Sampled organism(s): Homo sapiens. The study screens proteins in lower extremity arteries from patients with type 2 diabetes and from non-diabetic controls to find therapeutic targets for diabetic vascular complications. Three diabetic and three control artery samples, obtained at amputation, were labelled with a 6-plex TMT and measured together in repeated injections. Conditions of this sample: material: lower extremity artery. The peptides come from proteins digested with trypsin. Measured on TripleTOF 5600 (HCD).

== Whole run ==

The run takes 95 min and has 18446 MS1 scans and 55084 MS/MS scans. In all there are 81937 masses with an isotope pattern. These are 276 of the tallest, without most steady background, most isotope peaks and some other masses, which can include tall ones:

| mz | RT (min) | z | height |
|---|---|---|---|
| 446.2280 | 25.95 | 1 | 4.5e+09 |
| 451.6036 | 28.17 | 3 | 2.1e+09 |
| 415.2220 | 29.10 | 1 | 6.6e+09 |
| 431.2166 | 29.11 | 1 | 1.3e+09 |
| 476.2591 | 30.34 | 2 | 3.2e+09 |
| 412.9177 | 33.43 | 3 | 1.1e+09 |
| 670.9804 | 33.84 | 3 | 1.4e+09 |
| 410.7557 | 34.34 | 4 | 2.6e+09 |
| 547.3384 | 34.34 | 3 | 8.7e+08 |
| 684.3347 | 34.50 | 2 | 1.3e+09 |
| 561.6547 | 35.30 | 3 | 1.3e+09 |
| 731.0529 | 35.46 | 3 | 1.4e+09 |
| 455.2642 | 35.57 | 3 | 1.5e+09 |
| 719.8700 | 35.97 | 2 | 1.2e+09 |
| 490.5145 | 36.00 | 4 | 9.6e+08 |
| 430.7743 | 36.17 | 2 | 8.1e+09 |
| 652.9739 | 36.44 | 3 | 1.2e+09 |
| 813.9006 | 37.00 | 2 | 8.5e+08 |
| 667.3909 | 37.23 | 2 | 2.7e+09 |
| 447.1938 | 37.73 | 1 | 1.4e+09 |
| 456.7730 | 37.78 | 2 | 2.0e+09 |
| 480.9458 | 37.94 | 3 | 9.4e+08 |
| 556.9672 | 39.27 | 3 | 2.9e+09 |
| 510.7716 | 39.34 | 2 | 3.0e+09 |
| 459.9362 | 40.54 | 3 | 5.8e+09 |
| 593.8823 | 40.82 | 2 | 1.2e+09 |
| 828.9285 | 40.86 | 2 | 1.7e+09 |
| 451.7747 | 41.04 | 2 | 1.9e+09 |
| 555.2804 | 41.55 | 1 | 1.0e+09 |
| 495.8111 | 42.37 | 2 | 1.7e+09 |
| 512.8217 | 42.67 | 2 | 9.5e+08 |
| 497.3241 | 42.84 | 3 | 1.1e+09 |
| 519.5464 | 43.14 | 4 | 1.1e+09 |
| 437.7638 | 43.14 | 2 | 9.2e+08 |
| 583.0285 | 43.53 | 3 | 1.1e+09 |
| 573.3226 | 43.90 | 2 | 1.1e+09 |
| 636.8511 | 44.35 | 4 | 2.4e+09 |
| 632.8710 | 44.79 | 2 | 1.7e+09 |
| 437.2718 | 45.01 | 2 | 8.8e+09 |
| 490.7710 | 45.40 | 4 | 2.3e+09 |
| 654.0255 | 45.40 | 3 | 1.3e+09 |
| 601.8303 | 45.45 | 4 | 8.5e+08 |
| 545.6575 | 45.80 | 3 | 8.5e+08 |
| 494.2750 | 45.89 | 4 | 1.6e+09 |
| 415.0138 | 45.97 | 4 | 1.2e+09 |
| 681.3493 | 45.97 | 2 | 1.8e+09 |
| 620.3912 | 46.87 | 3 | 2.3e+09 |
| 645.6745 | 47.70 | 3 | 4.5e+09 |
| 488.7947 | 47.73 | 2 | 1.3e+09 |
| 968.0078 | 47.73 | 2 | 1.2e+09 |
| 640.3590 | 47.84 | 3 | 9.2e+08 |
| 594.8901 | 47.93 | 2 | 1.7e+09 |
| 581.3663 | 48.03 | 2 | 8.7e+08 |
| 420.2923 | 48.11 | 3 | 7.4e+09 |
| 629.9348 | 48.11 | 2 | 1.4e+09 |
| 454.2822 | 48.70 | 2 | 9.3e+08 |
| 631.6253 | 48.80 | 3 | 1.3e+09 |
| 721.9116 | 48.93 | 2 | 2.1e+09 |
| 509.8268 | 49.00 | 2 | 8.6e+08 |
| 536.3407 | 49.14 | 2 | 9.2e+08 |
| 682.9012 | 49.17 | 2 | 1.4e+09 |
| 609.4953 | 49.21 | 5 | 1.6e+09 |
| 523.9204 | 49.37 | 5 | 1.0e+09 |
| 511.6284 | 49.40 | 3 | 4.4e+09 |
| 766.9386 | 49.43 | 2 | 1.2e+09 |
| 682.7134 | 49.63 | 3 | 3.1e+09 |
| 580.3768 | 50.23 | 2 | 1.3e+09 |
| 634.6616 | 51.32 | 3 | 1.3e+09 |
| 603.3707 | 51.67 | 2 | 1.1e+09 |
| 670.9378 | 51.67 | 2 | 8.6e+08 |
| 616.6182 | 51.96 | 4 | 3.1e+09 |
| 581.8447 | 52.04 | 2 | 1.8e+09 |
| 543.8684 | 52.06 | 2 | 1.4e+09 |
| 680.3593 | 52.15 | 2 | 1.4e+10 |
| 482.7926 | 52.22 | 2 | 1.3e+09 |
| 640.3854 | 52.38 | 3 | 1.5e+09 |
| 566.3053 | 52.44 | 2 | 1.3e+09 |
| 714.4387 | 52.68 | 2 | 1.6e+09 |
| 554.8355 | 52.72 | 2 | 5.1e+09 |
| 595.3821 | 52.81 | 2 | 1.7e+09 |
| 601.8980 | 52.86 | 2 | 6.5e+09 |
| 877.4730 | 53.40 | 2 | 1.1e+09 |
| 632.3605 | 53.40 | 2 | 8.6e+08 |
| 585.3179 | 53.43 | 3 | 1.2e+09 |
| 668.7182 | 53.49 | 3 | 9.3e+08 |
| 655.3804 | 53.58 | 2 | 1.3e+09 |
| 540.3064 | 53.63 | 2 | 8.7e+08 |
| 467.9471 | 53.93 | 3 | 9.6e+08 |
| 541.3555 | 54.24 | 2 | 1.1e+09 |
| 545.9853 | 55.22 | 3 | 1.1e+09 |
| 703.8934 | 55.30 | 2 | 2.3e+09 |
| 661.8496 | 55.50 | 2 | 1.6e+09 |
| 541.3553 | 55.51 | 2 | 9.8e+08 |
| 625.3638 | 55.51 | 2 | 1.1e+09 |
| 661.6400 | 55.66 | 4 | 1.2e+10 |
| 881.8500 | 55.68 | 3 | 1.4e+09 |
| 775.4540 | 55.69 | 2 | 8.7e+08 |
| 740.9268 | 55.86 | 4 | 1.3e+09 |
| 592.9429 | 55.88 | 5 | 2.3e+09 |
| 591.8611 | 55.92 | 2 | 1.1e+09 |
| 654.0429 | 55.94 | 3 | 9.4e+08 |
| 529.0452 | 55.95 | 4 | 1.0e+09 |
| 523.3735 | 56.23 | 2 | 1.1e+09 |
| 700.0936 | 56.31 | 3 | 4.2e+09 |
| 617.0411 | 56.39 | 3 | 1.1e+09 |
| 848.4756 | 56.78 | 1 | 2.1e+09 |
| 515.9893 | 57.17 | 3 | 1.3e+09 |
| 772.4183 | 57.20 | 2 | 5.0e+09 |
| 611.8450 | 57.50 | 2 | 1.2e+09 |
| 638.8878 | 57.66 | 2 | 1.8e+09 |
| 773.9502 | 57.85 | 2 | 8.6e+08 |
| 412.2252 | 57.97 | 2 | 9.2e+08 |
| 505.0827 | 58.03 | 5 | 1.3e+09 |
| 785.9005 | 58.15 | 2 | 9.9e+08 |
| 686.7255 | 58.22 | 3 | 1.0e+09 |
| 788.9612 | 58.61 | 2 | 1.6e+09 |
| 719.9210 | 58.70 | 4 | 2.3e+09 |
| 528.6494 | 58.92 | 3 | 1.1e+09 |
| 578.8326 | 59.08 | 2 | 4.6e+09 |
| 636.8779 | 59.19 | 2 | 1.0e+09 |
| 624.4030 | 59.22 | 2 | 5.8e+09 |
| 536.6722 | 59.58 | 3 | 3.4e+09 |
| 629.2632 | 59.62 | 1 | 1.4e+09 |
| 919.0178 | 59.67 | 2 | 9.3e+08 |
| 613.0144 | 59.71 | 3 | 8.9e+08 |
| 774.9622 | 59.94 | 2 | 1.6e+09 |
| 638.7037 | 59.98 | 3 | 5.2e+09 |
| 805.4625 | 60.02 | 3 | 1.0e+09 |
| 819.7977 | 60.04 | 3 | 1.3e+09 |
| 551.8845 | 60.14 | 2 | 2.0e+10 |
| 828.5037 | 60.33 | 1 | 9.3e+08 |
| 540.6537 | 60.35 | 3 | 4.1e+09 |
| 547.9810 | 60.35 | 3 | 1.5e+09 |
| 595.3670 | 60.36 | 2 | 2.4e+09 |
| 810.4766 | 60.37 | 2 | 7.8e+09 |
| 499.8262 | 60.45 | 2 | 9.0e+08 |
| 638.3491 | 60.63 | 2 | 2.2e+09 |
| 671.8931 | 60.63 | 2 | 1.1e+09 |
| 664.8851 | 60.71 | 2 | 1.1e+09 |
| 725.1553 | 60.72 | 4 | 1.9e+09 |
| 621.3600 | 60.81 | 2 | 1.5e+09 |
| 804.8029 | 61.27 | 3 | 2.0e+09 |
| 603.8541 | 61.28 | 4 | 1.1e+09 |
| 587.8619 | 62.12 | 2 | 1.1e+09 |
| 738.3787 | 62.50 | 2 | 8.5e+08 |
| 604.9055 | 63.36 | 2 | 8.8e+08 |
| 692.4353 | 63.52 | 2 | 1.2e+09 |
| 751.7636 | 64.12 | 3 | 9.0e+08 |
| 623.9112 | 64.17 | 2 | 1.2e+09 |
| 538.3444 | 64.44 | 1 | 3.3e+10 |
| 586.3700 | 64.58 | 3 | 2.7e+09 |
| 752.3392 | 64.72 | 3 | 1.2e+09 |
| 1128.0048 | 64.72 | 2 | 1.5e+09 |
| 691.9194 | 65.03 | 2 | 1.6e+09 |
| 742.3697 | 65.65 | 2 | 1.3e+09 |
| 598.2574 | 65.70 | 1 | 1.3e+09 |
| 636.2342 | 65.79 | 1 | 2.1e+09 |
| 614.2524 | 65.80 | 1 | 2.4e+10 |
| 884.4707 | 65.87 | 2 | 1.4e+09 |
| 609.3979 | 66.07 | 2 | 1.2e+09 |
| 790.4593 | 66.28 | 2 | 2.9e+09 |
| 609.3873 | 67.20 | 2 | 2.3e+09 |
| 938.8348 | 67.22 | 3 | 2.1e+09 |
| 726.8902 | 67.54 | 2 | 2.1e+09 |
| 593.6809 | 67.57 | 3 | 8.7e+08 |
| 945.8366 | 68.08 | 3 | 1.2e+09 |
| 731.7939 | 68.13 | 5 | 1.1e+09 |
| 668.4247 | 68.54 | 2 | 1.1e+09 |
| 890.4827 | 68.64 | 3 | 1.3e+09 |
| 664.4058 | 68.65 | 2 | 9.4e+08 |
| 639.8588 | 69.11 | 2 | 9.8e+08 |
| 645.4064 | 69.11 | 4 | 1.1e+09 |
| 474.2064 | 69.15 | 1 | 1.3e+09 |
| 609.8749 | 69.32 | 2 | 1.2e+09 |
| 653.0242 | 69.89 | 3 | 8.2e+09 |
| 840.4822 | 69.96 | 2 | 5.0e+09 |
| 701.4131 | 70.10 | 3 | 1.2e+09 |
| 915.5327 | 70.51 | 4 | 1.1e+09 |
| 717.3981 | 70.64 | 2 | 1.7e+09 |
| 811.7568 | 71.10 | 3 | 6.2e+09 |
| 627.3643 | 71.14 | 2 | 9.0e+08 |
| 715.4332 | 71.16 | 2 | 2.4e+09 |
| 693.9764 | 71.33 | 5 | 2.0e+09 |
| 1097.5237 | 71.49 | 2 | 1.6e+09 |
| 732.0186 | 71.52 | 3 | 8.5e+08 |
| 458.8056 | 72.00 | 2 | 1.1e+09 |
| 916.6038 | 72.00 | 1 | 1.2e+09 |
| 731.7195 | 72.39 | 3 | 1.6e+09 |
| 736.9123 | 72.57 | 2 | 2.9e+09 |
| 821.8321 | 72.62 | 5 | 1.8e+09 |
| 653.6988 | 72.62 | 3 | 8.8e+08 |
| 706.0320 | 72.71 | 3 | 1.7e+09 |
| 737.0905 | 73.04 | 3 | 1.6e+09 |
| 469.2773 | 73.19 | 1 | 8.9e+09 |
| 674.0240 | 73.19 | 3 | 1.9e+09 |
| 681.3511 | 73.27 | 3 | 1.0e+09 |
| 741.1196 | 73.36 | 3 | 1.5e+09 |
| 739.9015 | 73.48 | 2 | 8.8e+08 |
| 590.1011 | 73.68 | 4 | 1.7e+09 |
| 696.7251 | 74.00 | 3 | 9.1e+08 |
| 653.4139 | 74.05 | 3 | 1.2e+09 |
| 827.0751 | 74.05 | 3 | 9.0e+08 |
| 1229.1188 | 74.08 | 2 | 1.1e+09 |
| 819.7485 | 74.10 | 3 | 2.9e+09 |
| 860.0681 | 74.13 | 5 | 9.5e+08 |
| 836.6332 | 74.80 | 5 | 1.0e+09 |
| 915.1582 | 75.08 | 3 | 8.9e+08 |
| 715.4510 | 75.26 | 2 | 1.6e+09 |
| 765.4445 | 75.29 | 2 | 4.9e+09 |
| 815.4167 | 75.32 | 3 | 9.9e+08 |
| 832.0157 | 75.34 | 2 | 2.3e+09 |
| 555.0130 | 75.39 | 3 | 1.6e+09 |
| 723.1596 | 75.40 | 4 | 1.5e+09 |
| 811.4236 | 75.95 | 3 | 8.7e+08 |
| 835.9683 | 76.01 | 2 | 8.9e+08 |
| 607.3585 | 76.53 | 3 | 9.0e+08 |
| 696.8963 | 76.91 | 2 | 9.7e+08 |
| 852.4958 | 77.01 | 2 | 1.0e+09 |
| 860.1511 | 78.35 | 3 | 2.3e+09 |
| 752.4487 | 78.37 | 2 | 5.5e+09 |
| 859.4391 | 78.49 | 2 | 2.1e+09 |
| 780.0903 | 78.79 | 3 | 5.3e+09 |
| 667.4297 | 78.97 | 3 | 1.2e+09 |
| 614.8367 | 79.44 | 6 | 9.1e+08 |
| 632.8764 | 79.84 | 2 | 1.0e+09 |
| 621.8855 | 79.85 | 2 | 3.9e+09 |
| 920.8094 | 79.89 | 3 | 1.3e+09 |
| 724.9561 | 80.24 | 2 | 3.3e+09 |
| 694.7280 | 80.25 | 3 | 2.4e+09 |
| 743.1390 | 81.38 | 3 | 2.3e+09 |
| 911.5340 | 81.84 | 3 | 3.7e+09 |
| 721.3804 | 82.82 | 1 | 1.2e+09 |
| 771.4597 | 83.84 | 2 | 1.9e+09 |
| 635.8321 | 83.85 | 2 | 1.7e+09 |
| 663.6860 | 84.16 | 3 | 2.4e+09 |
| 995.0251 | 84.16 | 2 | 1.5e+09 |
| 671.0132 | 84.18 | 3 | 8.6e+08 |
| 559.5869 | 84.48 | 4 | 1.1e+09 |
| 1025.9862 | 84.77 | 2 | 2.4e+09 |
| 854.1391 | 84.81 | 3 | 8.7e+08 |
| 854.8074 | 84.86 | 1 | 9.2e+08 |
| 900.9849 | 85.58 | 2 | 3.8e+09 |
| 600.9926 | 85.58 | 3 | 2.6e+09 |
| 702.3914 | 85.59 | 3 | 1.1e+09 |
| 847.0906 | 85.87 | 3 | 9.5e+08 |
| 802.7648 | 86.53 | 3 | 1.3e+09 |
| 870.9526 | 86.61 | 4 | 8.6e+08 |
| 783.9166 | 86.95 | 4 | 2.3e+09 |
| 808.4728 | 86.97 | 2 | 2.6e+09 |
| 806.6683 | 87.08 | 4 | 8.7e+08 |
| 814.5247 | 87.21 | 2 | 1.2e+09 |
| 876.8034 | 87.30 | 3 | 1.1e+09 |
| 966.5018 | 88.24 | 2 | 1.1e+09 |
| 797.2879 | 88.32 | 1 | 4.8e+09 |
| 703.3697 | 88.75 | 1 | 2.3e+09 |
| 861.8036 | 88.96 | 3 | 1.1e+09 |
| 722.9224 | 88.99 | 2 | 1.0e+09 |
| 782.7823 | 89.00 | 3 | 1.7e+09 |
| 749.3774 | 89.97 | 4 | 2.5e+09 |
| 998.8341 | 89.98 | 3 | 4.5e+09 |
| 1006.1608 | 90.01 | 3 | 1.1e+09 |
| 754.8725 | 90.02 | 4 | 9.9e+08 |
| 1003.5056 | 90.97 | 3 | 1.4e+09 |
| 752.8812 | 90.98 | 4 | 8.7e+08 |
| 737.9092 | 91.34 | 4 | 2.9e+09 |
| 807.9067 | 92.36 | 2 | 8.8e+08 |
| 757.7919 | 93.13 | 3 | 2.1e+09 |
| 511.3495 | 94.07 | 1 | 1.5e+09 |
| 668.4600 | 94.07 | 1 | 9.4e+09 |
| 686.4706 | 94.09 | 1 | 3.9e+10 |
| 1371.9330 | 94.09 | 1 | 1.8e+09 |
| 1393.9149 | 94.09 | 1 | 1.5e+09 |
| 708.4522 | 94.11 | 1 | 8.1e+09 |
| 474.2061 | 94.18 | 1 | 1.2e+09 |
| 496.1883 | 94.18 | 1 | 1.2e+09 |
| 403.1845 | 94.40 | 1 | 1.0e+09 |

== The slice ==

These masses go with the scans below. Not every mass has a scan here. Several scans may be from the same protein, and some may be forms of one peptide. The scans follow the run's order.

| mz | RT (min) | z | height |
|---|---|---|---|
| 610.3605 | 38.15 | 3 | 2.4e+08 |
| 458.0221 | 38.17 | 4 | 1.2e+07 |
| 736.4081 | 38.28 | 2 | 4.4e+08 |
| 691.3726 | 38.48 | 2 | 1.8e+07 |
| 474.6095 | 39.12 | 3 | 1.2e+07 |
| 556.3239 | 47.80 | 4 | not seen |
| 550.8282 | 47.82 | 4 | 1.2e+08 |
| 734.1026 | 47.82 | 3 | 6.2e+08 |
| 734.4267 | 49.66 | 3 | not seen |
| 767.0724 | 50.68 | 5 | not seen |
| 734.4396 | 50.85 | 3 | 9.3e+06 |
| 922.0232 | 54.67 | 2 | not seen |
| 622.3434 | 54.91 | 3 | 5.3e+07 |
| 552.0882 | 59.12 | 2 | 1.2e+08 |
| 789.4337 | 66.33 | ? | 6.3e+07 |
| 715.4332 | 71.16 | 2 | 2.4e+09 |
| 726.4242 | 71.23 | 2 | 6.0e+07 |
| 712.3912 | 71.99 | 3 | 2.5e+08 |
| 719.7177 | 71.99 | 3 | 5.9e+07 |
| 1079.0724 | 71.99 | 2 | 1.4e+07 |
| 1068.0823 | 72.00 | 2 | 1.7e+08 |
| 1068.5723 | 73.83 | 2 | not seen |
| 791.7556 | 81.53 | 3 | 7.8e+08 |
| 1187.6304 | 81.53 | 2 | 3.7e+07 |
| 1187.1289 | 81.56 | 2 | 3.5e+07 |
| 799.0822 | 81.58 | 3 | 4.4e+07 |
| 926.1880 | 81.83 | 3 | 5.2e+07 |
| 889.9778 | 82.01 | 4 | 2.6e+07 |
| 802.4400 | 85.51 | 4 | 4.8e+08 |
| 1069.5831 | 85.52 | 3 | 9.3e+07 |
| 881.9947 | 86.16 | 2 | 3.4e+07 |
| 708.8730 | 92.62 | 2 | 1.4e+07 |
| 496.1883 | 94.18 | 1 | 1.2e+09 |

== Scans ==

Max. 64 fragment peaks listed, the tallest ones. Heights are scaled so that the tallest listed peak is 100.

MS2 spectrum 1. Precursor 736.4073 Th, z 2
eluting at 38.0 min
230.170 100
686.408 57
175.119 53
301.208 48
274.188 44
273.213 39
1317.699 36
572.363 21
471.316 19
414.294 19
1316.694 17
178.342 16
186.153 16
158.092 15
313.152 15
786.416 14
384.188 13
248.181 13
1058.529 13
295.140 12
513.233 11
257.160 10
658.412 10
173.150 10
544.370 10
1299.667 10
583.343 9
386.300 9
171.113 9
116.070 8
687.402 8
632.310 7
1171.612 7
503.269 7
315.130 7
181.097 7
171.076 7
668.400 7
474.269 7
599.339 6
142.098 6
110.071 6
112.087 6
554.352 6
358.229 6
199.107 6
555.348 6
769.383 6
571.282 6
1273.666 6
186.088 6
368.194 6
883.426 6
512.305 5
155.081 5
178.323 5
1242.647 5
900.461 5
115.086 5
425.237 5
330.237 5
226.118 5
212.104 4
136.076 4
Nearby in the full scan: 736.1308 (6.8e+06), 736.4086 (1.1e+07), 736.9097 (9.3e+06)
Sequence: [+229.1629]-ALGTNPTNAEVR, 0.99
Annotation:
y1: 175.119
y2: 274.188
y4: 474.269
y7: 786.416
y8: 900.461
y10: 1058.529
y11: 1171.612
b1: 301.208
b2: 414.294
b3: 471.316
b4: 572.363
b5: 686.408
y1-NH3: 158.092
y2-NH3: 257.160
y5-NH3: 571.282
y7-NH3: 769.383
y8-NH3: 883.426
b4-H2O: 554.352
b5-H2O: 668.400
a1: 273.213
a2: 386.300
a4: 544.370
a5: 658.412
internal-LG: 171.113
internal-PT-H2O: 181.097
internal-NA: 186.088
internal-PT: 199.107
internal-NP: 212.104
internal-TNP-H2O: 295.140
internal-TNP: 313.152
internal-NAE: 315.130
internal-PTNA: 384.188
internal-PTNAE: 513.233
R-NH3 immonium: 112.087
whole tag: 230.170

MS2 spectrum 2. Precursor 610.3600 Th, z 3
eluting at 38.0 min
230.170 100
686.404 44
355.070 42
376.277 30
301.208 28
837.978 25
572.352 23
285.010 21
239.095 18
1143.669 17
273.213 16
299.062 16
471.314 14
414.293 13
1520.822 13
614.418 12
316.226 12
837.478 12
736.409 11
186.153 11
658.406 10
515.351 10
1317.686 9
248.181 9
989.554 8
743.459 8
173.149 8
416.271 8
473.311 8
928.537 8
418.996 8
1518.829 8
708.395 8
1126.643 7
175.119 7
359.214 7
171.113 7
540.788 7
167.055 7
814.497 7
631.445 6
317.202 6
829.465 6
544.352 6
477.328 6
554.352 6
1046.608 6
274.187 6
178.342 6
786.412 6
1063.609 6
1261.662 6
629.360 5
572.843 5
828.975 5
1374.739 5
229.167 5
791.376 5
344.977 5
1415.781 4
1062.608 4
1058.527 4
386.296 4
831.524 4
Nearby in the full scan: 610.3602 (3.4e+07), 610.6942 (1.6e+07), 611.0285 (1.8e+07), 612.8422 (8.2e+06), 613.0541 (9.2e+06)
Relative to scan 1, this peptide measures about 357.26 Da heavier. Shared peaks include scan 1's b1, b2, b3 and b5. Moved by the same mass: scan 1's y2 to 631.445 (y3 here), y4 to 831.524 (y5 here), y7 to 1143.669 (y8 here), y10 to 1415.781 (y11 here).
Sequence: [+229.1629]-ALGTNPTNAEVRK[+229.1629], 0.99
Annotation:
y1: 376.277
y3: 631.445
y3++: 316.226
y5: 831.524
y5++: 416.271
y7: 1046.608
y8: 1143.669
y9++: 629.360
y11: 1415.781
y11++: 708.395
b1: 301.208
b2: 414.293
b3: 471.314
b5: 686.404
y2-NH3: 515.351
y3-NH3: 614.418
y4-NH3: 743.459
y5-NH3: 814.497
y6-NH3: 928.537
y8-NH3: 1126.643
b4-H2O: 554.352
a1: 273.213
a2: 386.296
a5: 658.406
whole tag: 230.170

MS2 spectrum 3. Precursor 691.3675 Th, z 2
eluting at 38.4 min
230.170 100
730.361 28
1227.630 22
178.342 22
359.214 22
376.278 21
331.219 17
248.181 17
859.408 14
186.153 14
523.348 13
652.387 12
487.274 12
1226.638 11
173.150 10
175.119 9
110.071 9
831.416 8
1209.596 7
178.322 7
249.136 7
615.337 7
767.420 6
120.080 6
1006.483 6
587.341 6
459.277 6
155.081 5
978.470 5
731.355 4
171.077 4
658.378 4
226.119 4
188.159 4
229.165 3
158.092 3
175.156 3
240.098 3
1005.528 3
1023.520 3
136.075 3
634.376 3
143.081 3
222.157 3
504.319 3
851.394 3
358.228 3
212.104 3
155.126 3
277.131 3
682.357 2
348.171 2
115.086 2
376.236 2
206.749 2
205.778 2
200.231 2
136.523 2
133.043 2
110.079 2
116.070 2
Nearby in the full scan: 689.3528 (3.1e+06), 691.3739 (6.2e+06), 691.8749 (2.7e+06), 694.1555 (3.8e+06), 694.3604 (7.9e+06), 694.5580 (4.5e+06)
Sequence: [+229.1629]-EQQDEFK[+229.1629], 0.90
Annotation:
y1: 376.278
y2: 523.348
y3: 652.387
y4: 767.420
y6: 1023.520
b1: 359.214
b2: 487.274
b3: 615.337
b4: 730.361
b5: 859.408
b6: 1006.483
y3-H2O: 634.376
y6-H2O: 1005.528
a1: 331.219
a2: 459.277
a3: 587.341
F immonium: 120.080
whole tag: 230.170

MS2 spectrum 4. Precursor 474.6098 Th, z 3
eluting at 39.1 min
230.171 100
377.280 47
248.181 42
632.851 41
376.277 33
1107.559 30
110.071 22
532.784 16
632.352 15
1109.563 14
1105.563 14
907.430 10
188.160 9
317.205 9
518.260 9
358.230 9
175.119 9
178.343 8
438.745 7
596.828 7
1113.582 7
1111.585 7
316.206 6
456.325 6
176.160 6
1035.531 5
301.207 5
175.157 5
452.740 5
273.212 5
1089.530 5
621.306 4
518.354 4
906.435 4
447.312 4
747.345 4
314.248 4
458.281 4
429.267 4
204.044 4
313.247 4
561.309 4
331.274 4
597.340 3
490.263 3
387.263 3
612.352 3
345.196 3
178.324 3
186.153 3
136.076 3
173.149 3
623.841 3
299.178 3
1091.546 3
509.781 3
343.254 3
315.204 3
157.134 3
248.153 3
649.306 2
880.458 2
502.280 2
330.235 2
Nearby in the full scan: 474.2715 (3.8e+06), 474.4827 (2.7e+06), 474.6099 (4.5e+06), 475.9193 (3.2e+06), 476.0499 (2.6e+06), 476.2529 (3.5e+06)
Sequence: [+229.1629]-AQLGGPEAAK[+229.1629], carrying a sodium ion in place of a proton (+21.982 Da) at an undetermined site, 0.40
Annotation:
y1: 376.277
y2: 447.312
y3: 518.354
y7: 880.458
y9++: 561.309
b1: 301.207
b2: 429.267
a1: 273.212
whole tag: 230.171

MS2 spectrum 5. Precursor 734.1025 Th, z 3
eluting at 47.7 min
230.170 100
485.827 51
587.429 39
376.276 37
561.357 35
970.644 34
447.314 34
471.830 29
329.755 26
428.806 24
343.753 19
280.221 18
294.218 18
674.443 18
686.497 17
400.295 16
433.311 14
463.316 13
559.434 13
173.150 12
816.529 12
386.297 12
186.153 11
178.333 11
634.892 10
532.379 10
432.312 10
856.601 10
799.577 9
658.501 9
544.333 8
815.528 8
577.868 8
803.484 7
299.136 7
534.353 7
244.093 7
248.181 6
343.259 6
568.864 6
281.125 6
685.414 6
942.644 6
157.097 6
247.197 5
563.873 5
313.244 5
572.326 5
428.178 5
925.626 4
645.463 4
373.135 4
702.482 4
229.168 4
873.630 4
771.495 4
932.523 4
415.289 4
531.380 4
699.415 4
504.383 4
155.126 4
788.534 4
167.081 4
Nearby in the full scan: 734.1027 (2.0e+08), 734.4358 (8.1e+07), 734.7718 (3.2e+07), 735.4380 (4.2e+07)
Sequence: [+229.1629]-K[+229.1629]VLGNPSNEELNAK[+229.1629], 0.99
Annotation:
y1: 376.276
y2: 447.314
y3: 561.357
y4: 674.443
y5: 803.484
y6: 932.523
b1: 587.429
b1++: 294.218
b2: 686.497
b2++: 343.753
b3: 799.577
b3++: 400.295
b4: 856.601
b4++: 428.806
b5: 970.644
b5++: 485.827
b6++: 534.353
b7++: 577.868
b8++: 634.892
b9++: 699.415
y3-NH3: 544.333
b7-H2O++: 568.864
a1: 559.434
a2: 658.501
internal-NE: 244.093
internal-NPS-H2O: 281.125
internal-NPS: 299.136
internal-NEE: 373.135
internal-PSNE: 428.178
whole tag: 230.170

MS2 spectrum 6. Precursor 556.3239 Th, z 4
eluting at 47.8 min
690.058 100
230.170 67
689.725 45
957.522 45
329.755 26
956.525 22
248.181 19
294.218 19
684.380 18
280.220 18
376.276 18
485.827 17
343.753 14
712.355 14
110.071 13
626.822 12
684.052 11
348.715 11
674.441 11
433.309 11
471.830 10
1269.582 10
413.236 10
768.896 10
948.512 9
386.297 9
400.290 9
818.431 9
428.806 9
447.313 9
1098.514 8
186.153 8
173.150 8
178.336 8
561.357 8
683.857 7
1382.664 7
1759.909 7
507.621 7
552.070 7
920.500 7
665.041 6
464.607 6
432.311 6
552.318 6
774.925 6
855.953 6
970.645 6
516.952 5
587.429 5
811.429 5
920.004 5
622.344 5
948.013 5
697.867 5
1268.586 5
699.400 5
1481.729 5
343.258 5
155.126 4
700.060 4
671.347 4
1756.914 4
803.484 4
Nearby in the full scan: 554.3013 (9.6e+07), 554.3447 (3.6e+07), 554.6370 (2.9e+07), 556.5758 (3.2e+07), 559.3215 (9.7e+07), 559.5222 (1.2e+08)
Against scan 5, this peptide measures about 21.98 Da heavier. Recurring here: scan 5's b3++, b4++, b5, b5++, y1, y2, y3 and y4.
Sequence: [+229.1629]-K[+229.1629]VLGNPSNEELNAK[+229.1629], carrying a sodium ion in place of a proton (+21.982 Da) at an undetermined site, 0.90
Annotation:
y1: 376.276
y2: 447.313
y3: 561.357
y4: 674.441
y5++: 413.236
y9++: 626.822
y11++: 712.355
y12++: 768.896
y13++: 818.431
b1: 587.429
b1++: 294.218
b2++: 343.753
b3++: 400.290
b4++: 428.806
b5: 970.645
b5++: 485.827
b10++: 774.925
precursor-NH3++++: 552.070
whole tag: 230.170
precursor-NH3++++ iso1: 552.318

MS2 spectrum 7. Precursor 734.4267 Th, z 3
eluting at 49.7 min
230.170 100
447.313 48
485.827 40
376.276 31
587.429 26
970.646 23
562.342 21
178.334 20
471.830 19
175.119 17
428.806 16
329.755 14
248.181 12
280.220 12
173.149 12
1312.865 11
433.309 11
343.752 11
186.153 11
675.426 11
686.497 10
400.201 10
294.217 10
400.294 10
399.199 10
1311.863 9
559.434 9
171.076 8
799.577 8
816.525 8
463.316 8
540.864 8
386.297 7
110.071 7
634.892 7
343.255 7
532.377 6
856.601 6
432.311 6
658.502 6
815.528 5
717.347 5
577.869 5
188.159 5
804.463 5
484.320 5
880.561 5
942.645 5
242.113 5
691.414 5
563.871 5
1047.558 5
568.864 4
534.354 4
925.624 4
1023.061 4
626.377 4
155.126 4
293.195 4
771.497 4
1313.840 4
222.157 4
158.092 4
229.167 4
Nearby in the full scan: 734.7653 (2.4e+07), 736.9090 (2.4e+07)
Compared with scan 5, the neutral mass is about 0.97 Da heavier. The peaks in common include scan 5's b4++, b5, b5++, b6++, b7++, b8++, y1 and y2. Moved by the same mass: that scan's y3 to 562.342, y4 to 675.426, y5 to 804.463.
Sequence: [+229.1629]-K[+229.1629]VLGNPSNEELN[+0.9840]AK[+229.1629], 0.99
Annotation:
y1: 376.276
y2: 447.313
y3: 562.342
y4: 675.426
y5: 804.463
y7: 1047.558
b1: 587.429
b1++: 294.217
b2: 686.497
b2++: 343.752
b3: 799.577
b3++: 400.294
b4: 856.601
b4++: 428.806
b5: 970.646
b5++: 485.827
b6++: 534.354
b7++: 577.869
b8++: 634.892
b7-H2O++: 568.864
b8-NH3++: 626.377
a1: 559.434
a2: 658.502
a5: 942.645
whole tag: 230.170

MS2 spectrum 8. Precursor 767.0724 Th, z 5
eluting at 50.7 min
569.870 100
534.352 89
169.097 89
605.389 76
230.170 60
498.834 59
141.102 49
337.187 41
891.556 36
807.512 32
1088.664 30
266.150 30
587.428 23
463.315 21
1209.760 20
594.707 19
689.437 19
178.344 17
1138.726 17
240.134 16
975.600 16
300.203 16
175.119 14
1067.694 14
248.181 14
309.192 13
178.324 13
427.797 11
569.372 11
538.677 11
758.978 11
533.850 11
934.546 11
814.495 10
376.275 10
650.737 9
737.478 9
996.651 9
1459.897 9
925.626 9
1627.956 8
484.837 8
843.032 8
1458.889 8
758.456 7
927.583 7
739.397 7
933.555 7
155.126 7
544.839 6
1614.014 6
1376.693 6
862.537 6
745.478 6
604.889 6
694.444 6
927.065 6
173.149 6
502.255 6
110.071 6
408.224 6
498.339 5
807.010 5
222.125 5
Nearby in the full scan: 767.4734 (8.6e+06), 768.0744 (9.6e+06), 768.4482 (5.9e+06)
Sequence: [+229.1629]-K[+229.1629]PVAAAAAAPAPAPAPAPAPAPAK[+229.1629]PK[+229.1629]EEK[+229.1629], 0.99
Annotation:
y1: 376.275
y5: 1088.664
y5++: 544.839
y7++: 758.978
y8: 1614.014
y8++: 807.512
y8+++: 538.677
y9++: 843.032
y10++: 891.556
y10+++: 594.707
y12++: 975.600
y12+++: 650.737
b1: 587.428
b4++: 427.797
b5: 925.626
b5++: 463.315
b6: 996.651
b6++: 498.834
b7: 1067.694
b7++: 534.352
b8: 1138.726
b8++: 569.870
b9: 1209.760
b9++: 605.389
b11++: 689.437
internal-AP-CO: 141.102
internal-AP: 169.097
internal-AAP: 240.134
internal-PAP: 266.150
internal-APAP: 337.187
internal-PAPAK[+229.1629]: 694.444
whole tag: 230.170

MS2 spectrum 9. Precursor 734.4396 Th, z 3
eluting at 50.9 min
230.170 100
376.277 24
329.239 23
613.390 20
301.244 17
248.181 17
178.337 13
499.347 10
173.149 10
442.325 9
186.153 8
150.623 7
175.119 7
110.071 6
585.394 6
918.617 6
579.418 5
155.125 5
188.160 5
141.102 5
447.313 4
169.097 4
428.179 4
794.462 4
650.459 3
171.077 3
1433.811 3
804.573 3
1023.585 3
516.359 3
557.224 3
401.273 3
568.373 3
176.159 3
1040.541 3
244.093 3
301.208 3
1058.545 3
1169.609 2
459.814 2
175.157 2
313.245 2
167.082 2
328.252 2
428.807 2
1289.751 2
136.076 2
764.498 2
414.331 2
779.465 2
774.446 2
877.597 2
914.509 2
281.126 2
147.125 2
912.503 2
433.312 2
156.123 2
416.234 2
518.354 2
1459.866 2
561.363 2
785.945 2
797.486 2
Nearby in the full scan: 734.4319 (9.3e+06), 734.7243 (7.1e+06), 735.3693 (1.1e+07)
Sequence: [+229.1629]-VLGNPSNEELNAK[+229.1629]K[+229.1629] as its M+1 isotope, 0.98
Annotation:
y1: 376.277
y3: 804.573
y4: 918.617
y4++: 459.814
y5++: 516.359
y10++: 794.462
b1: 329.239
b2: 442.325
b3: 499.347
b4: 613.390
b6: 797.486
b9: 1169.609
y10-NH3++: 785.945
b6-H2O: 779.465
a1: 301.244
a2: 414.331
a4: 585.394
internal-PSNE: 428.179
internal-PSNEE: 557.224
whole tag: 230.170

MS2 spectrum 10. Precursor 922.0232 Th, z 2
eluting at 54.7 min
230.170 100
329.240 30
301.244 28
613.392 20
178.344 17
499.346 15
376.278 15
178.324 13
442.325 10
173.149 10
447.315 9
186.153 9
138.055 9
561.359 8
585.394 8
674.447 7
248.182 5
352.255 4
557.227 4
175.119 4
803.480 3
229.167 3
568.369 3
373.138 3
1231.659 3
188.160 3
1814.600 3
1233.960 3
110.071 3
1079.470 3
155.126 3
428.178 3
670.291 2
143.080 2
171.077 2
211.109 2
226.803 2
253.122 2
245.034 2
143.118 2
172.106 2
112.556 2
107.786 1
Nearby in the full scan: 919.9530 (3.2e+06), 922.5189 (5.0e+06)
Relative to scan 5, the neutral mass is about 357.25 Da lighter. Shared peaks include scan 5's y1, y2, y3, y4 and y5. Moved by the same mass: scan 5's b2 to 329.240 (b1 here), b3 to 442.325 (b2 here), b4 to 499.346 (b3 here), b5 to 613.392 (b4 here).
Sequence: [+229.1629]-VLGNPSNEELNAK[+229.1629], 0.99
Annotation:
y1: 376.278
y2: 447.315
y3: 561.359
y4: 674.447
y5: 803.480
b1: 329.240
b2: 442.325
b3: 499.346
b4: 613.392
a1: 301.244
a4: 585.394
internal-NEE: 373.138
internal-PSNE: 428.178
internal-PSNEE: 557.227
whole tag: 230.170

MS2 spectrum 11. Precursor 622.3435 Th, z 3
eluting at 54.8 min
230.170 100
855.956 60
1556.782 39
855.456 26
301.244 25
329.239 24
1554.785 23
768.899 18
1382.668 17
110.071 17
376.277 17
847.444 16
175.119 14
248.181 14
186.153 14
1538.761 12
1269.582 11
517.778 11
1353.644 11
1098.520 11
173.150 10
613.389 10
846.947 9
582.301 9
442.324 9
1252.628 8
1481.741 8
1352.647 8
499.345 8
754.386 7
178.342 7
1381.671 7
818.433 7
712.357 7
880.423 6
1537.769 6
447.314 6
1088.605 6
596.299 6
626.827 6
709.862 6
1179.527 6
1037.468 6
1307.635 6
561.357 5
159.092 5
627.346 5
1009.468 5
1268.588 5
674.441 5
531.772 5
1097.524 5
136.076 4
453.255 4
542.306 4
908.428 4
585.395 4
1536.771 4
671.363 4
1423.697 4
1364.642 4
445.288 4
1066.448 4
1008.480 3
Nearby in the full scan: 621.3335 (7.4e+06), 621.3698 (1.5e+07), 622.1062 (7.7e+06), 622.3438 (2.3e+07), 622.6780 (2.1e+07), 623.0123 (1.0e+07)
Against scan 10, the neutral mass is about 21.98 Da heavier. Shared peaks include that scan's b1, b2, b3, b4, y1, y2, y3 and y4.
Sequence: [+229.1629]-VLGNPSNEELNAK[+229.1629] and a sodium ion in place of a proton (+21.982 Da), position not fixed by the fragments, 0.90
Annotation:
y1: 376.277
y2: 447.314
y3: 561.357
y4: 674.441
y9: 1252.628
y9++: 626.827
y11: 1423.697
y11++: 712.357
y12++: 768.899
b1: 329.239
b2: 442.324
b3: 499.345
b4: 613.389
a1: 301.244
a4: 585.395
whole tag: 230.170

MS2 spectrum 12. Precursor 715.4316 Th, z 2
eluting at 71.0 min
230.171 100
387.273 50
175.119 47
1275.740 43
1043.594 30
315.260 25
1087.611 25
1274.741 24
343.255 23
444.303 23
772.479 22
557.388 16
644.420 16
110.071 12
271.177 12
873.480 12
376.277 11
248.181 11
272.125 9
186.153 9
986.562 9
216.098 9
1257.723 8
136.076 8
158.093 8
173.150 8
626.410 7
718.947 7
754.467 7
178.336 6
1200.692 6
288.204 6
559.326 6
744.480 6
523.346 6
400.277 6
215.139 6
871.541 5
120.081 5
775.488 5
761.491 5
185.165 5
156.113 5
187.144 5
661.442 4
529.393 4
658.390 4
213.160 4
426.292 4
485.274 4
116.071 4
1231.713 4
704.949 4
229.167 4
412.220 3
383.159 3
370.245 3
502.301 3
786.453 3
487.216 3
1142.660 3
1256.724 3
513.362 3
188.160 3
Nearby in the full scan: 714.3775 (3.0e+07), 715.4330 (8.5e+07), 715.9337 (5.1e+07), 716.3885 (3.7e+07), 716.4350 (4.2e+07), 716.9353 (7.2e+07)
Sequence: [+229.1629]-ITLSQVGDVLR, 0.99
Annotation:
y1: 175.119
y2: 288.204
y3: 387.273
y4: 502.301
y5: 559.326
y6: 658.390
y7: 786.453
y8: 873.480
y9: 986.562
y10: 1087.611
b1: 343.255
b2: 444.303
b3: 557.388
b4: 644.420
b5: 772.479
b6: 871.541
b8: 1043.594
b9: 1142.660
y1-NH3: 158.093
y2-NH3: 271.177
y3-NH3: 370.245
y4-NH3: 485.274
b2-H2O: 426.292
b4-H2O: 626.410
b5-H2O: 754.467
a1: 315.260
a3: 529.393
a5: 744.480
internal-VL-CO: 185.165
internal-TL-CO: 187.144
internal-VL: 213.160
internal-TL: 215.139
internal-SQ: 216.098
internal-VGD: 272.125
whole tag: 230.171

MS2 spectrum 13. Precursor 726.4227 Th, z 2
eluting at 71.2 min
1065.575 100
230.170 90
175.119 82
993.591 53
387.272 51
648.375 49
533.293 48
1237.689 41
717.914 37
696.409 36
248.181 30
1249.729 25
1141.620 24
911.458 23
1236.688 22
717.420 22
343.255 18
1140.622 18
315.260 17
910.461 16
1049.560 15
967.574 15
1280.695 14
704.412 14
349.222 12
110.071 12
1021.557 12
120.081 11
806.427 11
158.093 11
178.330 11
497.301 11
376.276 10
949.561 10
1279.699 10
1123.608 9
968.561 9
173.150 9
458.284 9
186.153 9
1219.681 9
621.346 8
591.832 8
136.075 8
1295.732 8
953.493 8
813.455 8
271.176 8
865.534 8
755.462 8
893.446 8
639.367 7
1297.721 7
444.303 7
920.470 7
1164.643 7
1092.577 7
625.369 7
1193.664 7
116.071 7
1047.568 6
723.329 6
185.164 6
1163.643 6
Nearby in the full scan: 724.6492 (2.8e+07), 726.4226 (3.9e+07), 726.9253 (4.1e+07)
Compared with scan 12, this peptide measures about 21.98 Da heavier. The peaks in common include scan 12's b1, b2, y1 and y3. Shifted by that mass: scan 12's b8 to 1065.575, b9 to 1164.643.
Sequence: [+229.1629]-ITLSQVGDVLR + a sodium ion in place of a proton (+21.982 Da) (site open), 0.90
Annotation:
y1: 175.119
y3: 387.272
b1: 343.255
b2: 444.303
b8: 1065.575
b9: 1164.643
y1-NH3: 158.093
y2-NH3: 271.176
b8-H2O: 1047.568
a1: 315.260
precursor-H2O++: 717.420
precursor-NH3++: 717.914
whole tag: 230.170

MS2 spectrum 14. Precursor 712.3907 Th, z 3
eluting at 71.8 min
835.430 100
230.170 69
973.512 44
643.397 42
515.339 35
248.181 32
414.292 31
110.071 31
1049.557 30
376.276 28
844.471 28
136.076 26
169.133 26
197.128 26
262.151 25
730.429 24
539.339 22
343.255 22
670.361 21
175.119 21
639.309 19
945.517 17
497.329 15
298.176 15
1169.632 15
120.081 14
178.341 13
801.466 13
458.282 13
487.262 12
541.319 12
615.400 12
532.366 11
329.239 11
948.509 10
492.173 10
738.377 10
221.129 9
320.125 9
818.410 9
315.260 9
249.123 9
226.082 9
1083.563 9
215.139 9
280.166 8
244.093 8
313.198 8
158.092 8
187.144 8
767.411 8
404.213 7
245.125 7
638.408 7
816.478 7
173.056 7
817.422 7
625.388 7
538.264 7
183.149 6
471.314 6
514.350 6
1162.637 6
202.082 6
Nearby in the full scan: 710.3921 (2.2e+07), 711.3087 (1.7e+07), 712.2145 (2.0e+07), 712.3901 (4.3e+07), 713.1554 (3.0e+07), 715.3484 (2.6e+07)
Sequence: [+229.1629]-LATQSNEITIPVTFESR, 0.99
Annotation:
y1: 175.119
y2: 262.151
y4: 538.264
y5: 639.309
y6: 738.377
y7: 835.430
y8: 948.509
y9: 1049.557
y10: 1162.637
b1: 343.255
b2: 414.292
b3: 515.339
b4: 643.397
b5: 730.429
b6: 844.471
b7: 973.512
y1-NH3: 158.092
y2-NH3: 245.125
y7-H2O: 817.422
y7-NH3: 818.410
b3-H2O: 497.329
b4-H2O: 625.388
b9-H2O: 1169.632
a1: 315.260
a4: 615.400
a6: 816.478
a7: 945.517
internal-PV-CO: 169.133
internal-IT-CO: 187.144
internal-PV: 197.128
internal-SN: 202.082
internal-IT: 215.139
internal-TF-CO: 221.129
internal-NE-H2O: 226.082
internal-NE: 244.093
internal-TF: 249.123
internal-PVT-H2O: 280.166
internal-PVT: 298.176
F immonium: 120.081
whole tag: 230.170

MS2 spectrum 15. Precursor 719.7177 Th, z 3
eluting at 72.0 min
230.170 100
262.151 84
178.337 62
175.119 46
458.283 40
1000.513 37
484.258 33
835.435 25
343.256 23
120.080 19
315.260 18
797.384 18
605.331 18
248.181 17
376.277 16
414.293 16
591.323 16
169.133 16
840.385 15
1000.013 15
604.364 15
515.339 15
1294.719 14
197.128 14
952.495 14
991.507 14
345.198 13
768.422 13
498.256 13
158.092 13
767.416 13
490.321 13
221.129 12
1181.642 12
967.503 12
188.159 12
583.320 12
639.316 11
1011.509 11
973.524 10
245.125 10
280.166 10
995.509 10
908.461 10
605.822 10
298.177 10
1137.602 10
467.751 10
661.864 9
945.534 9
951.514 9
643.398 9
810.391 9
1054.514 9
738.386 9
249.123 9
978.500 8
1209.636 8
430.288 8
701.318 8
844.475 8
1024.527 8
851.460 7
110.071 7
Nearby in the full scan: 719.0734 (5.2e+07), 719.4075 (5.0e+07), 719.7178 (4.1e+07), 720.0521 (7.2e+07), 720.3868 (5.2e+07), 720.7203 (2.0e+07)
Relative to scan 14, the neutral mass is about 21.98 Da heavier. Recurring here: that scan's b3, b4, b6, y1, y2, y5, y6 and y7. Moved by the same mass: scan 14's b7 to 995.509.
Sequence: [+229.1629]-LATQSNEITIPVTFESR plus a sodium ion in place of a proton (+21.982 Da), site not determined, 0.90
Annotation:
y1: 175.119
y2: 262.151
y5: 639.316
y6: 738.386
y7: 835.435
b1: 343.256
b2: 414.293
b3: 515.339
b4: 643.398
b6: 844.475
b7: 995.509
b9: 1209.636
y1-NH3: 158.092
y2-NH3: 245.125
a1: 315.260
a7: 967.503
a9: 1181.642
internal-PVT-H2O: 280.166
internal-PVT: 298.177
F immonium: 120.080
whole tag: 230.170

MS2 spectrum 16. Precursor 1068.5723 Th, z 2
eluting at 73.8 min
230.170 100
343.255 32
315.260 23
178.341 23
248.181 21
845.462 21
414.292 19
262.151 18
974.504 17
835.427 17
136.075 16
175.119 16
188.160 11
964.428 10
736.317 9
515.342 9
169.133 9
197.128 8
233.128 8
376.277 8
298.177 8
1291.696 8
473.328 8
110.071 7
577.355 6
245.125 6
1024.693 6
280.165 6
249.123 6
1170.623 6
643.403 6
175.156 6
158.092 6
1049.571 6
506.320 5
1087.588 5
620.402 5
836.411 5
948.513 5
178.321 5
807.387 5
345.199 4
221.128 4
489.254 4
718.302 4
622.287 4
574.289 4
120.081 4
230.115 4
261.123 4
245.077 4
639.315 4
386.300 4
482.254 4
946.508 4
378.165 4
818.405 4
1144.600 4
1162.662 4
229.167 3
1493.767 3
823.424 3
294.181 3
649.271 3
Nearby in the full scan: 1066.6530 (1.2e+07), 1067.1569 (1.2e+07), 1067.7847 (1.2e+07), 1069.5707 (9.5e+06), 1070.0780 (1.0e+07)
Relative to scan 14, this peptide measures about 0.98 Da heavier. Shared peaks include that scan's b4, y1, y2, y5, y7, y8, y9 and y10. Shifted by that mass: scan 14's b6 to 845.462, b7 to 974.504.
Sequence: [+229.1629]-LATQSN[+0.9840]EITIPVTFESR, 0.98
Annotation:
y1: 175.119
y2: 262.151
y5: 639.315
y7: 835.427
y8: 948.513
y9: 1049.571
y10: 1162.662
y11: 1291.696
y13: 1493.767
b1: 343.255
b2: 414.292
b3: 515.342
b4: 643.403
b6: 845.462
b7: 974.504
b8: 1087.588
y1-NH3: 158.092
y2-NH3: 245.125
y5-NH3: 622.287
y7-NH3: 818.405
b9-H2O: 1170.623
a1: 315.260
a2: 386.300
a7: 946.508
internal-PV-CO: 169.133
internal-PV: 197.128
internal-TF-CO: 221.128
internal-TQ: 230.115
internal-N[+0.9840]E: 245.077
internal-TF: 249.123
internal-PVT-H2O: 280.165
internal-PVT: 298.177
internal-TFE: 378.165
internal-PVTFE: 574.289
F immonium: 120.081
whole tag: 230.170

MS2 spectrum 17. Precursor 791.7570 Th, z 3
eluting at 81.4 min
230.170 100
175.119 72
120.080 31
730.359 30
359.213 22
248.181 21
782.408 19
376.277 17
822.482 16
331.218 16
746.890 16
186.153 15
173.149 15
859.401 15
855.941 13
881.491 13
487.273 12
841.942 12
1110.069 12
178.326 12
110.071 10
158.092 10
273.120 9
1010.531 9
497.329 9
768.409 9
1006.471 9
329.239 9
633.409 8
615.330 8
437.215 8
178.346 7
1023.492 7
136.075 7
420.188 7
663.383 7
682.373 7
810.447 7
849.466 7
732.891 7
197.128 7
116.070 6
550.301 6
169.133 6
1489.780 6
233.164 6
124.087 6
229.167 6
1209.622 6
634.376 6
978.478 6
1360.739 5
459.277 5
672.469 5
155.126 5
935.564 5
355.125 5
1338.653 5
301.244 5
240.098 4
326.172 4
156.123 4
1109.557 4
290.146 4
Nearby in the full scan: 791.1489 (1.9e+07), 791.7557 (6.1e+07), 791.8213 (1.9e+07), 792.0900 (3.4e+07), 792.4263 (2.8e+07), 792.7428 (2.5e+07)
Against scan 3, this peptide measures about 991.53 Da heavier. The peaks in common include scan 3's b1, b2, b3, b4, b5 and b6.
Sequence: [+229.1629]-EQQDEFK[+229.1629]EAFLLFDR, 0.99
Annotation:
y1: 175.119
y2: 290.146
y3: 437.215
y4: 550.301
y5: 663.383
y6: 810.447
y7: 881.491
y8: 1010.531
b1: 359.213
b2: 487.273
b3: 615.330
b4: 730.359
b5: 859.401
b6: 1006.471
b7++: 682.373
b8++: 746.890
b9++: 782.408
b10++: 855.941
y1-NH3: 158.092
y2-NH3: 273.120
y3-NH3: 420.188
a1: 331.218
a2: 459.277
a6: 978.478
internal-EFK[+229.1629]: 634.376
F immonium: 120.080
whole tag: 230.170

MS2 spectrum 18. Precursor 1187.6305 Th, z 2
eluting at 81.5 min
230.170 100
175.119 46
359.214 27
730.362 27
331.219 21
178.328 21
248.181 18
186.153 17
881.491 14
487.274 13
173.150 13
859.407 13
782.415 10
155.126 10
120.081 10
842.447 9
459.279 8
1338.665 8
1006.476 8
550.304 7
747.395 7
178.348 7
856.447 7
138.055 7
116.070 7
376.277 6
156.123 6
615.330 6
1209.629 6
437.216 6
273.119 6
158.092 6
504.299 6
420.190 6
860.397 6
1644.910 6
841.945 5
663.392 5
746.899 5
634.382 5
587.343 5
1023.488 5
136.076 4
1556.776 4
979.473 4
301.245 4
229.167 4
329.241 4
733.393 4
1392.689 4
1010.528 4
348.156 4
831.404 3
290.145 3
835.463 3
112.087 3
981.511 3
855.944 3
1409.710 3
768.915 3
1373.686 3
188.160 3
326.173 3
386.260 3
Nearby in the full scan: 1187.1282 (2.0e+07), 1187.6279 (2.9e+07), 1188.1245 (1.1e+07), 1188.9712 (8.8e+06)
Sequence: [+229.1629]-EQQDEFK[+229.1629]EAFLLFDR as its M+1 isotope, 0.99
Annotation:
y1: 175.119
y2: 290.145
y3: 437.216
y4: 550.304
y5: 663.392
y7: 881.491
y8: 1010.528
b1: 359.214
b2: 487.274
b3: 615.330
b4: 730.362
b5: 859.407
b6: 1006.476
b8++: 746.899
b9++: 782.415
b10++: 855.944
y1-NH3: 158.092
y2-NH3: 273.119
y3-NH3: 420.190
a1: 331.219
a2: 459.279
a3: 587.343
a5: 831.404
internal-EAF: 348.156
internal-EFK[+229.1629]: 634.382
R-NH3 immonium: 112.087
F immonium: 120.081
whole tag: 230.170
b8++ iso1: 747.395
b10++ iso1: 856.447

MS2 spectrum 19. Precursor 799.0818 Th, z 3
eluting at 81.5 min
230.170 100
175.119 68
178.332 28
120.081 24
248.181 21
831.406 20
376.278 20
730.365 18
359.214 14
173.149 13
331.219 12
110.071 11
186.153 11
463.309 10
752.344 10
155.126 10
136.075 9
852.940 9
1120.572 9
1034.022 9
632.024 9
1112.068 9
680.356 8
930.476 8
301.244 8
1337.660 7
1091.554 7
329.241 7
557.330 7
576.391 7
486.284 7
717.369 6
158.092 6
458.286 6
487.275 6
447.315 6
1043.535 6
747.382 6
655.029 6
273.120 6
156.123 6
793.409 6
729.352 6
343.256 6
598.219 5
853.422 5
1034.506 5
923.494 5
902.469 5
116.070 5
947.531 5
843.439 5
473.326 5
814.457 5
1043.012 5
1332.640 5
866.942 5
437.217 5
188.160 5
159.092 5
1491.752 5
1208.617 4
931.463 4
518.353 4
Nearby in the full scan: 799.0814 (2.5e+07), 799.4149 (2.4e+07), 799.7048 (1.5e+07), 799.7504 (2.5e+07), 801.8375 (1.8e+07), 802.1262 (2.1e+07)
Compared with scan 17, the neutral mass is about 21.97 Da heavier. Recurring here: that scan's b1, b2, b4, y1 and y3. Shifted by that mass, divided by the ion's charge: scan 17's b9++ to 793.409, b10++ to 866.942.
Sequence: [+229.1629]-EQQDEFK[+229.1629]EAFLLFDR and a sodium ion in place of a proton (+21.982 Da), position not fixed by the fragments, 0.90
Annotation:
y1: 175.119
y3: 437.217
b1: 359.214
b2: 487.275
b4: 730.365
b9++: 793.409
b10++: 866.942
b11++: 923.494
y1-NH3: 158.092
y2-NH3: 273.120
a1: 331.219
F immonium: 120.081
whole tag: 230.170

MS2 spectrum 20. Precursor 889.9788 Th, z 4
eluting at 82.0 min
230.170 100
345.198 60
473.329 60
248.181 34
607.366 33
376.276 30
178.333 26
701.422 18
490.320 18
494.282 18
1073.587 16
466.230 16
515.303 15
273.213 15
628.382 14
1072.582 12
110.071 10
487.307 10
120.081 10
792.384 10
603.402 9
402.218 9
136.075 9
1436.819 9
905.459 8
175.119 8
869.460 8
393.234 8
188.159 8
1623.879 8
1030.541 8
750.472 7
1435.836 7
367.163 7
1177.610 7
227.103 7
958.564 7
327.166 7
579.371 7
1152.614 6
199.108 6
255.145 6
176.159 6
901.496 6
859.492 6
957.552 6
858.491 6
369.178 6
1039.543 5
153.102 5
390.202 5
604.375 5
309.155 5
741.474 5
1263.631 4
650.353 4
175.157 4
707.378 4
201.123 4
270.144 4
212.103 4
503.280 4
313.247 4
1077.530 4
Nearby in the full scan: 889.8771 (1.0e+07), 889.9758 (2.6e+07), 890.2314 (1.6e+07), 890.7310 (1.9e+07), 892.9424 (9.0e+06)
Sequence: [+229.1629]-YTLPPGVDPTQVSSSLSPEGTLTVEAPMPK[+229.1629], 0.90
Annotation:
y1: 376.276
y2: 473.329
y3: 604.375
y4: 701.422
y6: 901.496
y18++: 1030.541
b1: 393.234
b2: 494.282
b3: 607.366
b6: 858.491
b7: 957.552
b8: 1072.582
a3: 579.371
internal-PTQ-H2O: 309.155
internal-PTQ: 327.166
internal-PGVD: 369.178
internal-PPGVD: 466.230
Y immonium: 136.075
whole tag: 230.170
b6 iso1: 859.492
b7 iso1: 958.564
b8 iso1: 1073.587

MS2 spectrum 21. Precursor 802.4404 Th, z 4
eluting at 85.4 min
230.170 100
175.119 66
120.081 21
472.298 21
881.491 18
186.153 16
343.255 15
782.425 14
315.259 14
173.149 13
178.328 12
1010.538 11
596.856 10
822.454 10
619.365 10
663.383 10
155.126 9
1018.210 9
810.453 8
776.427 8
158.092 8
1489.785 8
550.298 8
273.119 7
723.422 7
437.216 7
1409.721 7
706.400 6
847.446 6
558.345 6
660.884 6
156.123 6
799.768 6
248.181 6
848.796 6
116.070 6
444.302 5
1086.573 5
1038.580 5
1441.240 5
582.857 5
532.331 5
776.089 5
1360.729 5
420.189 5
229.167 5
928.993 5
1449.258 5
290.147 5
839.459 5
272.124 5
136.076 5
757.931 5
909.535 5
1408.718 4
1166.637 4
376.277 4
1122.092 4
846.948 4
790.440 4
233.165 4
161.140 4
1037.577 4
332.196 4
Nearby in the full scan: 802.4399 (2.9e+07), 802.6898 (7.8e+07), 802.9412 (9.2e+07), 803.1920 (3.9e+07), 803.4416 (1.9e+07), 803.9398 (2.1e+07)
Against scan 17, this peptide measures about 833.48 Da heavier. The peaks in common include that scan's y1, y2, y3, y4, y5, y6, y7 and y8.
Sequence: [+229.1629]-IEFSK[+229.1629]EQQDEFK[+229.1629]EAFLLFDR, 0.99
Annotation:
y1: 175.119
y2: 290.147
y3: 437.216
y4: 550.298
y5: 663.383
y5++: 332.196
y6: 810.453
y7: 881.491
y8: 1010.538
y10++: 757.931
y11++: 822.454
b1: 343.255
b2: 472.298
b3: 619.365
b4: 706.400
b5++: 532.331
b6++: 596.856
b7++: 660.884
b9++: 782.425
b10++: 846.948
b13+++: 776.089
b14+++: 799.768
b15+++: 848.796
y1-NH3: 158.092
y2-NH3: 273.119
y3-NH3: 420.189
a1: 315.259
a2: 444.302
internal-K[+229.1629]EA: 558.345
F immonium: 120.081
whole tag: 230.170
b13+++ iso1: 776.427
b10++ iso1: 847.446

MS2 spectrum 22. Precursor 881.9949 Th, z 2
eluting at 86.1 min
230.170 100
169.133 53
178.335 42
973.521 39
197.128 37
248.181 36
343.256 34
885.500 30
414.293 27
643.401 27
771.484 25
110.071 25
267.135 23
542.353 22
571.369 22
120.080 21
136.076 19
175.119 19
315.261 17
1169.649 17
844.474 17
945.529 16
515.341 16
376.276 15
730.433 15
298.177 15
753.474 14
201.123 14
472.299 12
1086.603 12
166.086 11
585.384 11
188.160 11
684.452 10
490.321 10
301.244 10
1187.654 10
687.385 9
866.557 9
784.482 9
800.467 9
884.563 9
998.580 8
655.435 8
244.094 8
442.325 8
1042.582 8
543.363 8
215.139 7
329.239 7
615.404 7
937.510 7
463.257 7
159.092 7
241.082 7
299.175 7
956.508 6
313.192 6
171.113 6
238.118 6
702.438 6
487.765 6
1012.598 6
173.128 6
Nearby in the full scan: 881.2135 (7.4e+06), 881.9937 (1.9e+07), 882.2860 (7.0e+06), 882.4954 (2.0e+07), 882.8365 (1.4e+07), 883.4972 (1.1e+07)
Relative to scan 14, the neutral mass is about 372.18 Da lighter. The peaks in common include scan 14's b1, b2, b3, b4, b5, b6 and b7. Moved by the same mass: that scan's y4 to 166.086 (y1 here), y5 to 267.135 (y2 here), y7 to 463.257 (y4 here).
Sequence: [+229.1629]-LATQSNEITIPVTF, 0.99
Annotation:
y1: 166.086
y2: 267.135
y4: 463.257
b1: 343.256
b2: 414.293
b3: 515.341
b4: 643.401
b5: 730.433
b6: 844.474
b7: 973.521
b8: 1086.603
b9: 1187.654
b9-H2O: 1169.649
a1: 315.261
a4: 615.404
a5: 702.438
a7: 945.529
internal-PVT: 298.177
F immonium: 120.080
whole tag: 230.170

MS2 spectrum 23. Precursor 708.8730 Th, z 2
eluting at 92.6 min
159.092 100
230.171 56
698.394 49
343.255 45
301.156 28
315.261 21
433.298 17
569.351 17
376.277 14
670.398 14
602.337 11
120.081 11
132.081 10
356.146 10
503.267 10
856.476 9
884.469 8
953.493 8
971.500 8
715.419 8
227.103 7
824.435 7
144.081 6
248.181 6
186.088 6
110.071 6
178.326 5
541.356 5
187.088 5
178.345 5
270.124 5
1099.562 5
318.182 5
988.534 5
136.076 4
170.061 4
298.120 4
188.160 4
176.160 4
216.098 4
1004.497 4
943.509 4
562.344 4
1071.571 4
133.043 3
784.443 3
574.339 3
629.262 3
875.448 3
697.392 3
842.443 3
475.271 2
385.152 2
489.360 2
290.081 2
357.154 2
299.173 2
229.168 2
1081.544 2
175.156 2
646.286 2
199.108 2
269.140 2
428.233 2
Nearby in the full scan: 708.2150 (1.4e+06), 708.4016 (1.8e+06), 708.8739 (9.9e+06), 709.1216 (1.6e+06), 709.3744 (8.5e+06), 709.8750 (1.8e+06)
Sequence: [+229.1629]-LPEEWSQWL, 0.99
Annotation:
y2: 318.182
b1: 343.255
b3: 569.351
b4: 698.394
b5: 884.469
b6: 971.500
b7: 1099.562
y3-H2O: 428.233
b6-H2O: 953.493
b7-H2O: 1081.544
a1: 315.261
a3: 541.356
a4: 670.398
a5: 856.476
a6: 943.509
a7: 1071.571
internal-PE-CO: 199.108
internal-SQ: 216.098
internal-PE: 227.103
internal-PEE: 356.146
internal-PEEWS: 629.262
W immonium: 159.092
whole tag: 230.171

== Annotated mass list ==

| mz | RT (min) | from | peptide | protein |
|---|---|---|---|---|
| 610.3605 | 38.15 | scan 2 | [+229.1629]-ALGTNPTNAEVRK[+229.1629] | MYL1 |
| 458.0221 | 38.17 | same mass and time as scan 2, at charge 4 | [+229.1629]-ALGTNPTNAEVRK[+229.1629] | MYL1 |
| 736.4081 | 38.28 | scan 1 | [+229.1629]-ALGTNPTNAEVR | MYL1 |
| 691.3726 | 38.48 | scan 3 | [+229.1629]-EQQDEFK[+229.1629] | MYL1 |
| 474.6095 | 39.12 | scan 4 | [+229.1629]-AQLGGPEAAK[+229.1629], carrying a sodium ion in place of a proton (+21.982 Da) at an undetermined site (only a guess) | HSPB1, if the peptide is right |
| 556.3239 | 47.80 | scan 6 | [+229.1629]-K[+229.1629]VLGNPSNEELNAK[+229.1629] + a sodium ion in place of a proton (+21.982 Da) (site open) | MYL1 |
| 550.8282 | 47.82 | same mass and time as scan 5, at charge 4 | [+229.1629]-K[+229.1629]VLGNPSNEELNAK[+229.1629] | MYL1 |
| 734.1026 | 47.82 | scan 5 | [+229.1629]-K[+229.1629]VLGNPSNEELNAK[+229.1629] | MYL1 |
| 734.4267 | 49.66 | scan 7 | [+229.1629]-K[+229.1629]VLGNPSNEELN[+0.9840]AK[+229.1629] | MYL1 |
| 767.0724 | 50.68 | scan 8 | [+229.1629]-K[+229.1629]PVAAAAAAPAPAPAPAPAPAPAK[+229.1629]PK[+229.1629]EEK[+229.1629] | MYL1 |
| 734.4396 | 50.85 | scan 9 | [+229.1629]-VLGNPSNEELNAK[+229.1629]K[+229.1629] as its M+1 isotope | MYL1 |
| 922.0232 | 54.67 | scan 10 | [+229.1629]-VLGNPSNEELNAK[+229.1629] | MYL1 |
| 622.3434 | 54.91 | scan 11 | [+229.1629]-VLGNPSNEELNAK[+229.1629] and a sodium ion in place of a proton (+21.982 Da), position not fixed by the fragments | MYL1 |
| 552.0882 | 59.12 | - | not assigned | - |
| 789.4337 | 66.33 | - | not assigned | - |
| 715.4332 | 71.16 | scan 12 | [+229.1629]-ITLSQVGDVLR | MYL1 |
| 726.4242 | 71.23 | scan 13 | [+229.1629]-ITLSQVGDVLR, carrying a sodium ion in place of a proton (+21.982 Da) at an undetermined site | MYL1 |
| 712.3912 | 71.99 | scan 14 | [+229.1629]-LATQSNEITIPVTFESR | HSPB1 |
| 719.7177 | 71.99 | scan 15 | [+229.1629]-LATQSNEITIPVTFESR with a sodium ion in place of a proton (+21.982 Da); the site is not settled | HSPB1 |
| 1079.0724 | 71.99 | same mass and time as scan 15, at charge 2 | [+229.1629]-LATQSNEITIPVTFESR with a sodium ion in place of a proton (+21.982 Da); the site is not settled | HSPB1 |
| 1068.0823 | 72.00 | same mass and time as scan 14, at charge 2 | [+229.1629]-LATQSNEITIPVTFESR | HSPB1 |
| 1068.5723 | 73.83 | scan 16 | [+229.1629]-LATQSN[+0.9840]EITIPVTFESR | HSPB1 |
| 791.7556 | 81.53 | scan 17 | [+229.1629]-EQQDEFK[+229.1629]EAFLLFDR | MYL1 |
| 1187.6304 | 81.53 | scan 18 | [+229.1629]-EQQDEFK[+229.1629]EAFLLFDR as its M+1 isotope | MYL1 |
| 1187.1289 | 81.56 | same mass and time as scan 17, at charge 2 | [+229.1629]-EQQDEFK[+229.1629]EAFLLFDR | MYL1 |
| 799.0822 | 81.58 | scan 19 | [+229.1629]-EQQDEFK[+229.1629]EAFLLFDR with a sodium ion in place of a proton (+21.982 Da); the site is not settled | MYL1 |
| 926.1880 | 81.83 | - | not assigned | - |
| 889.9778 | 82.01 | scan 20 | [+229.1629]-YTLPPGVDPTQVSSSLSPEGTLTVEAPMPK[+229.1629] | HSPB1 |
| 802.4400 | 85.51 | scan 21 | [+229.1629]-IEFSK[+229.1629]EQQDEFK[+229.1629]EAFLLFDR | MYL1 |
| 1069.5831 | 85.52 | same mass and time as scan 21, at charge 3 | [+229.1629]-IEFSK[+229.1629]EQQDEFK[+229.1629]EAFLLFDR | MYL1 |
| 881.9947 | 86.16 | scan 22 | [+229.1629]-LATQSNEITIPVTF | HSPB1 |
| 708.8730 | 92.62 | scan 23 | [+229.1629]-LPEEWSQWL | HSPB1 |
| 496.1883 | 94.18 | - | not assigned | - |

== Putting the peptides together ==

- Scans 1, 2, 3, 5, 6, 7, 8, 9, 10, 11, 12, 13, 17, 18, 19 and 21: 10 peptides of Myosin light chain 1/3, skeletal muscle isoform (MYL1, P05976). These scans cover residues 9-37, 45-64 and 70-107 of its 194 residues.
- Scans 14, 15, 16, 20, 22 and 23: 4 peptides of Heat shock protein beta-1 (HSPB1, P04792). These scans cover residues 38-46 and 142-188 of its 205 residues. Scan 4 may belong here too.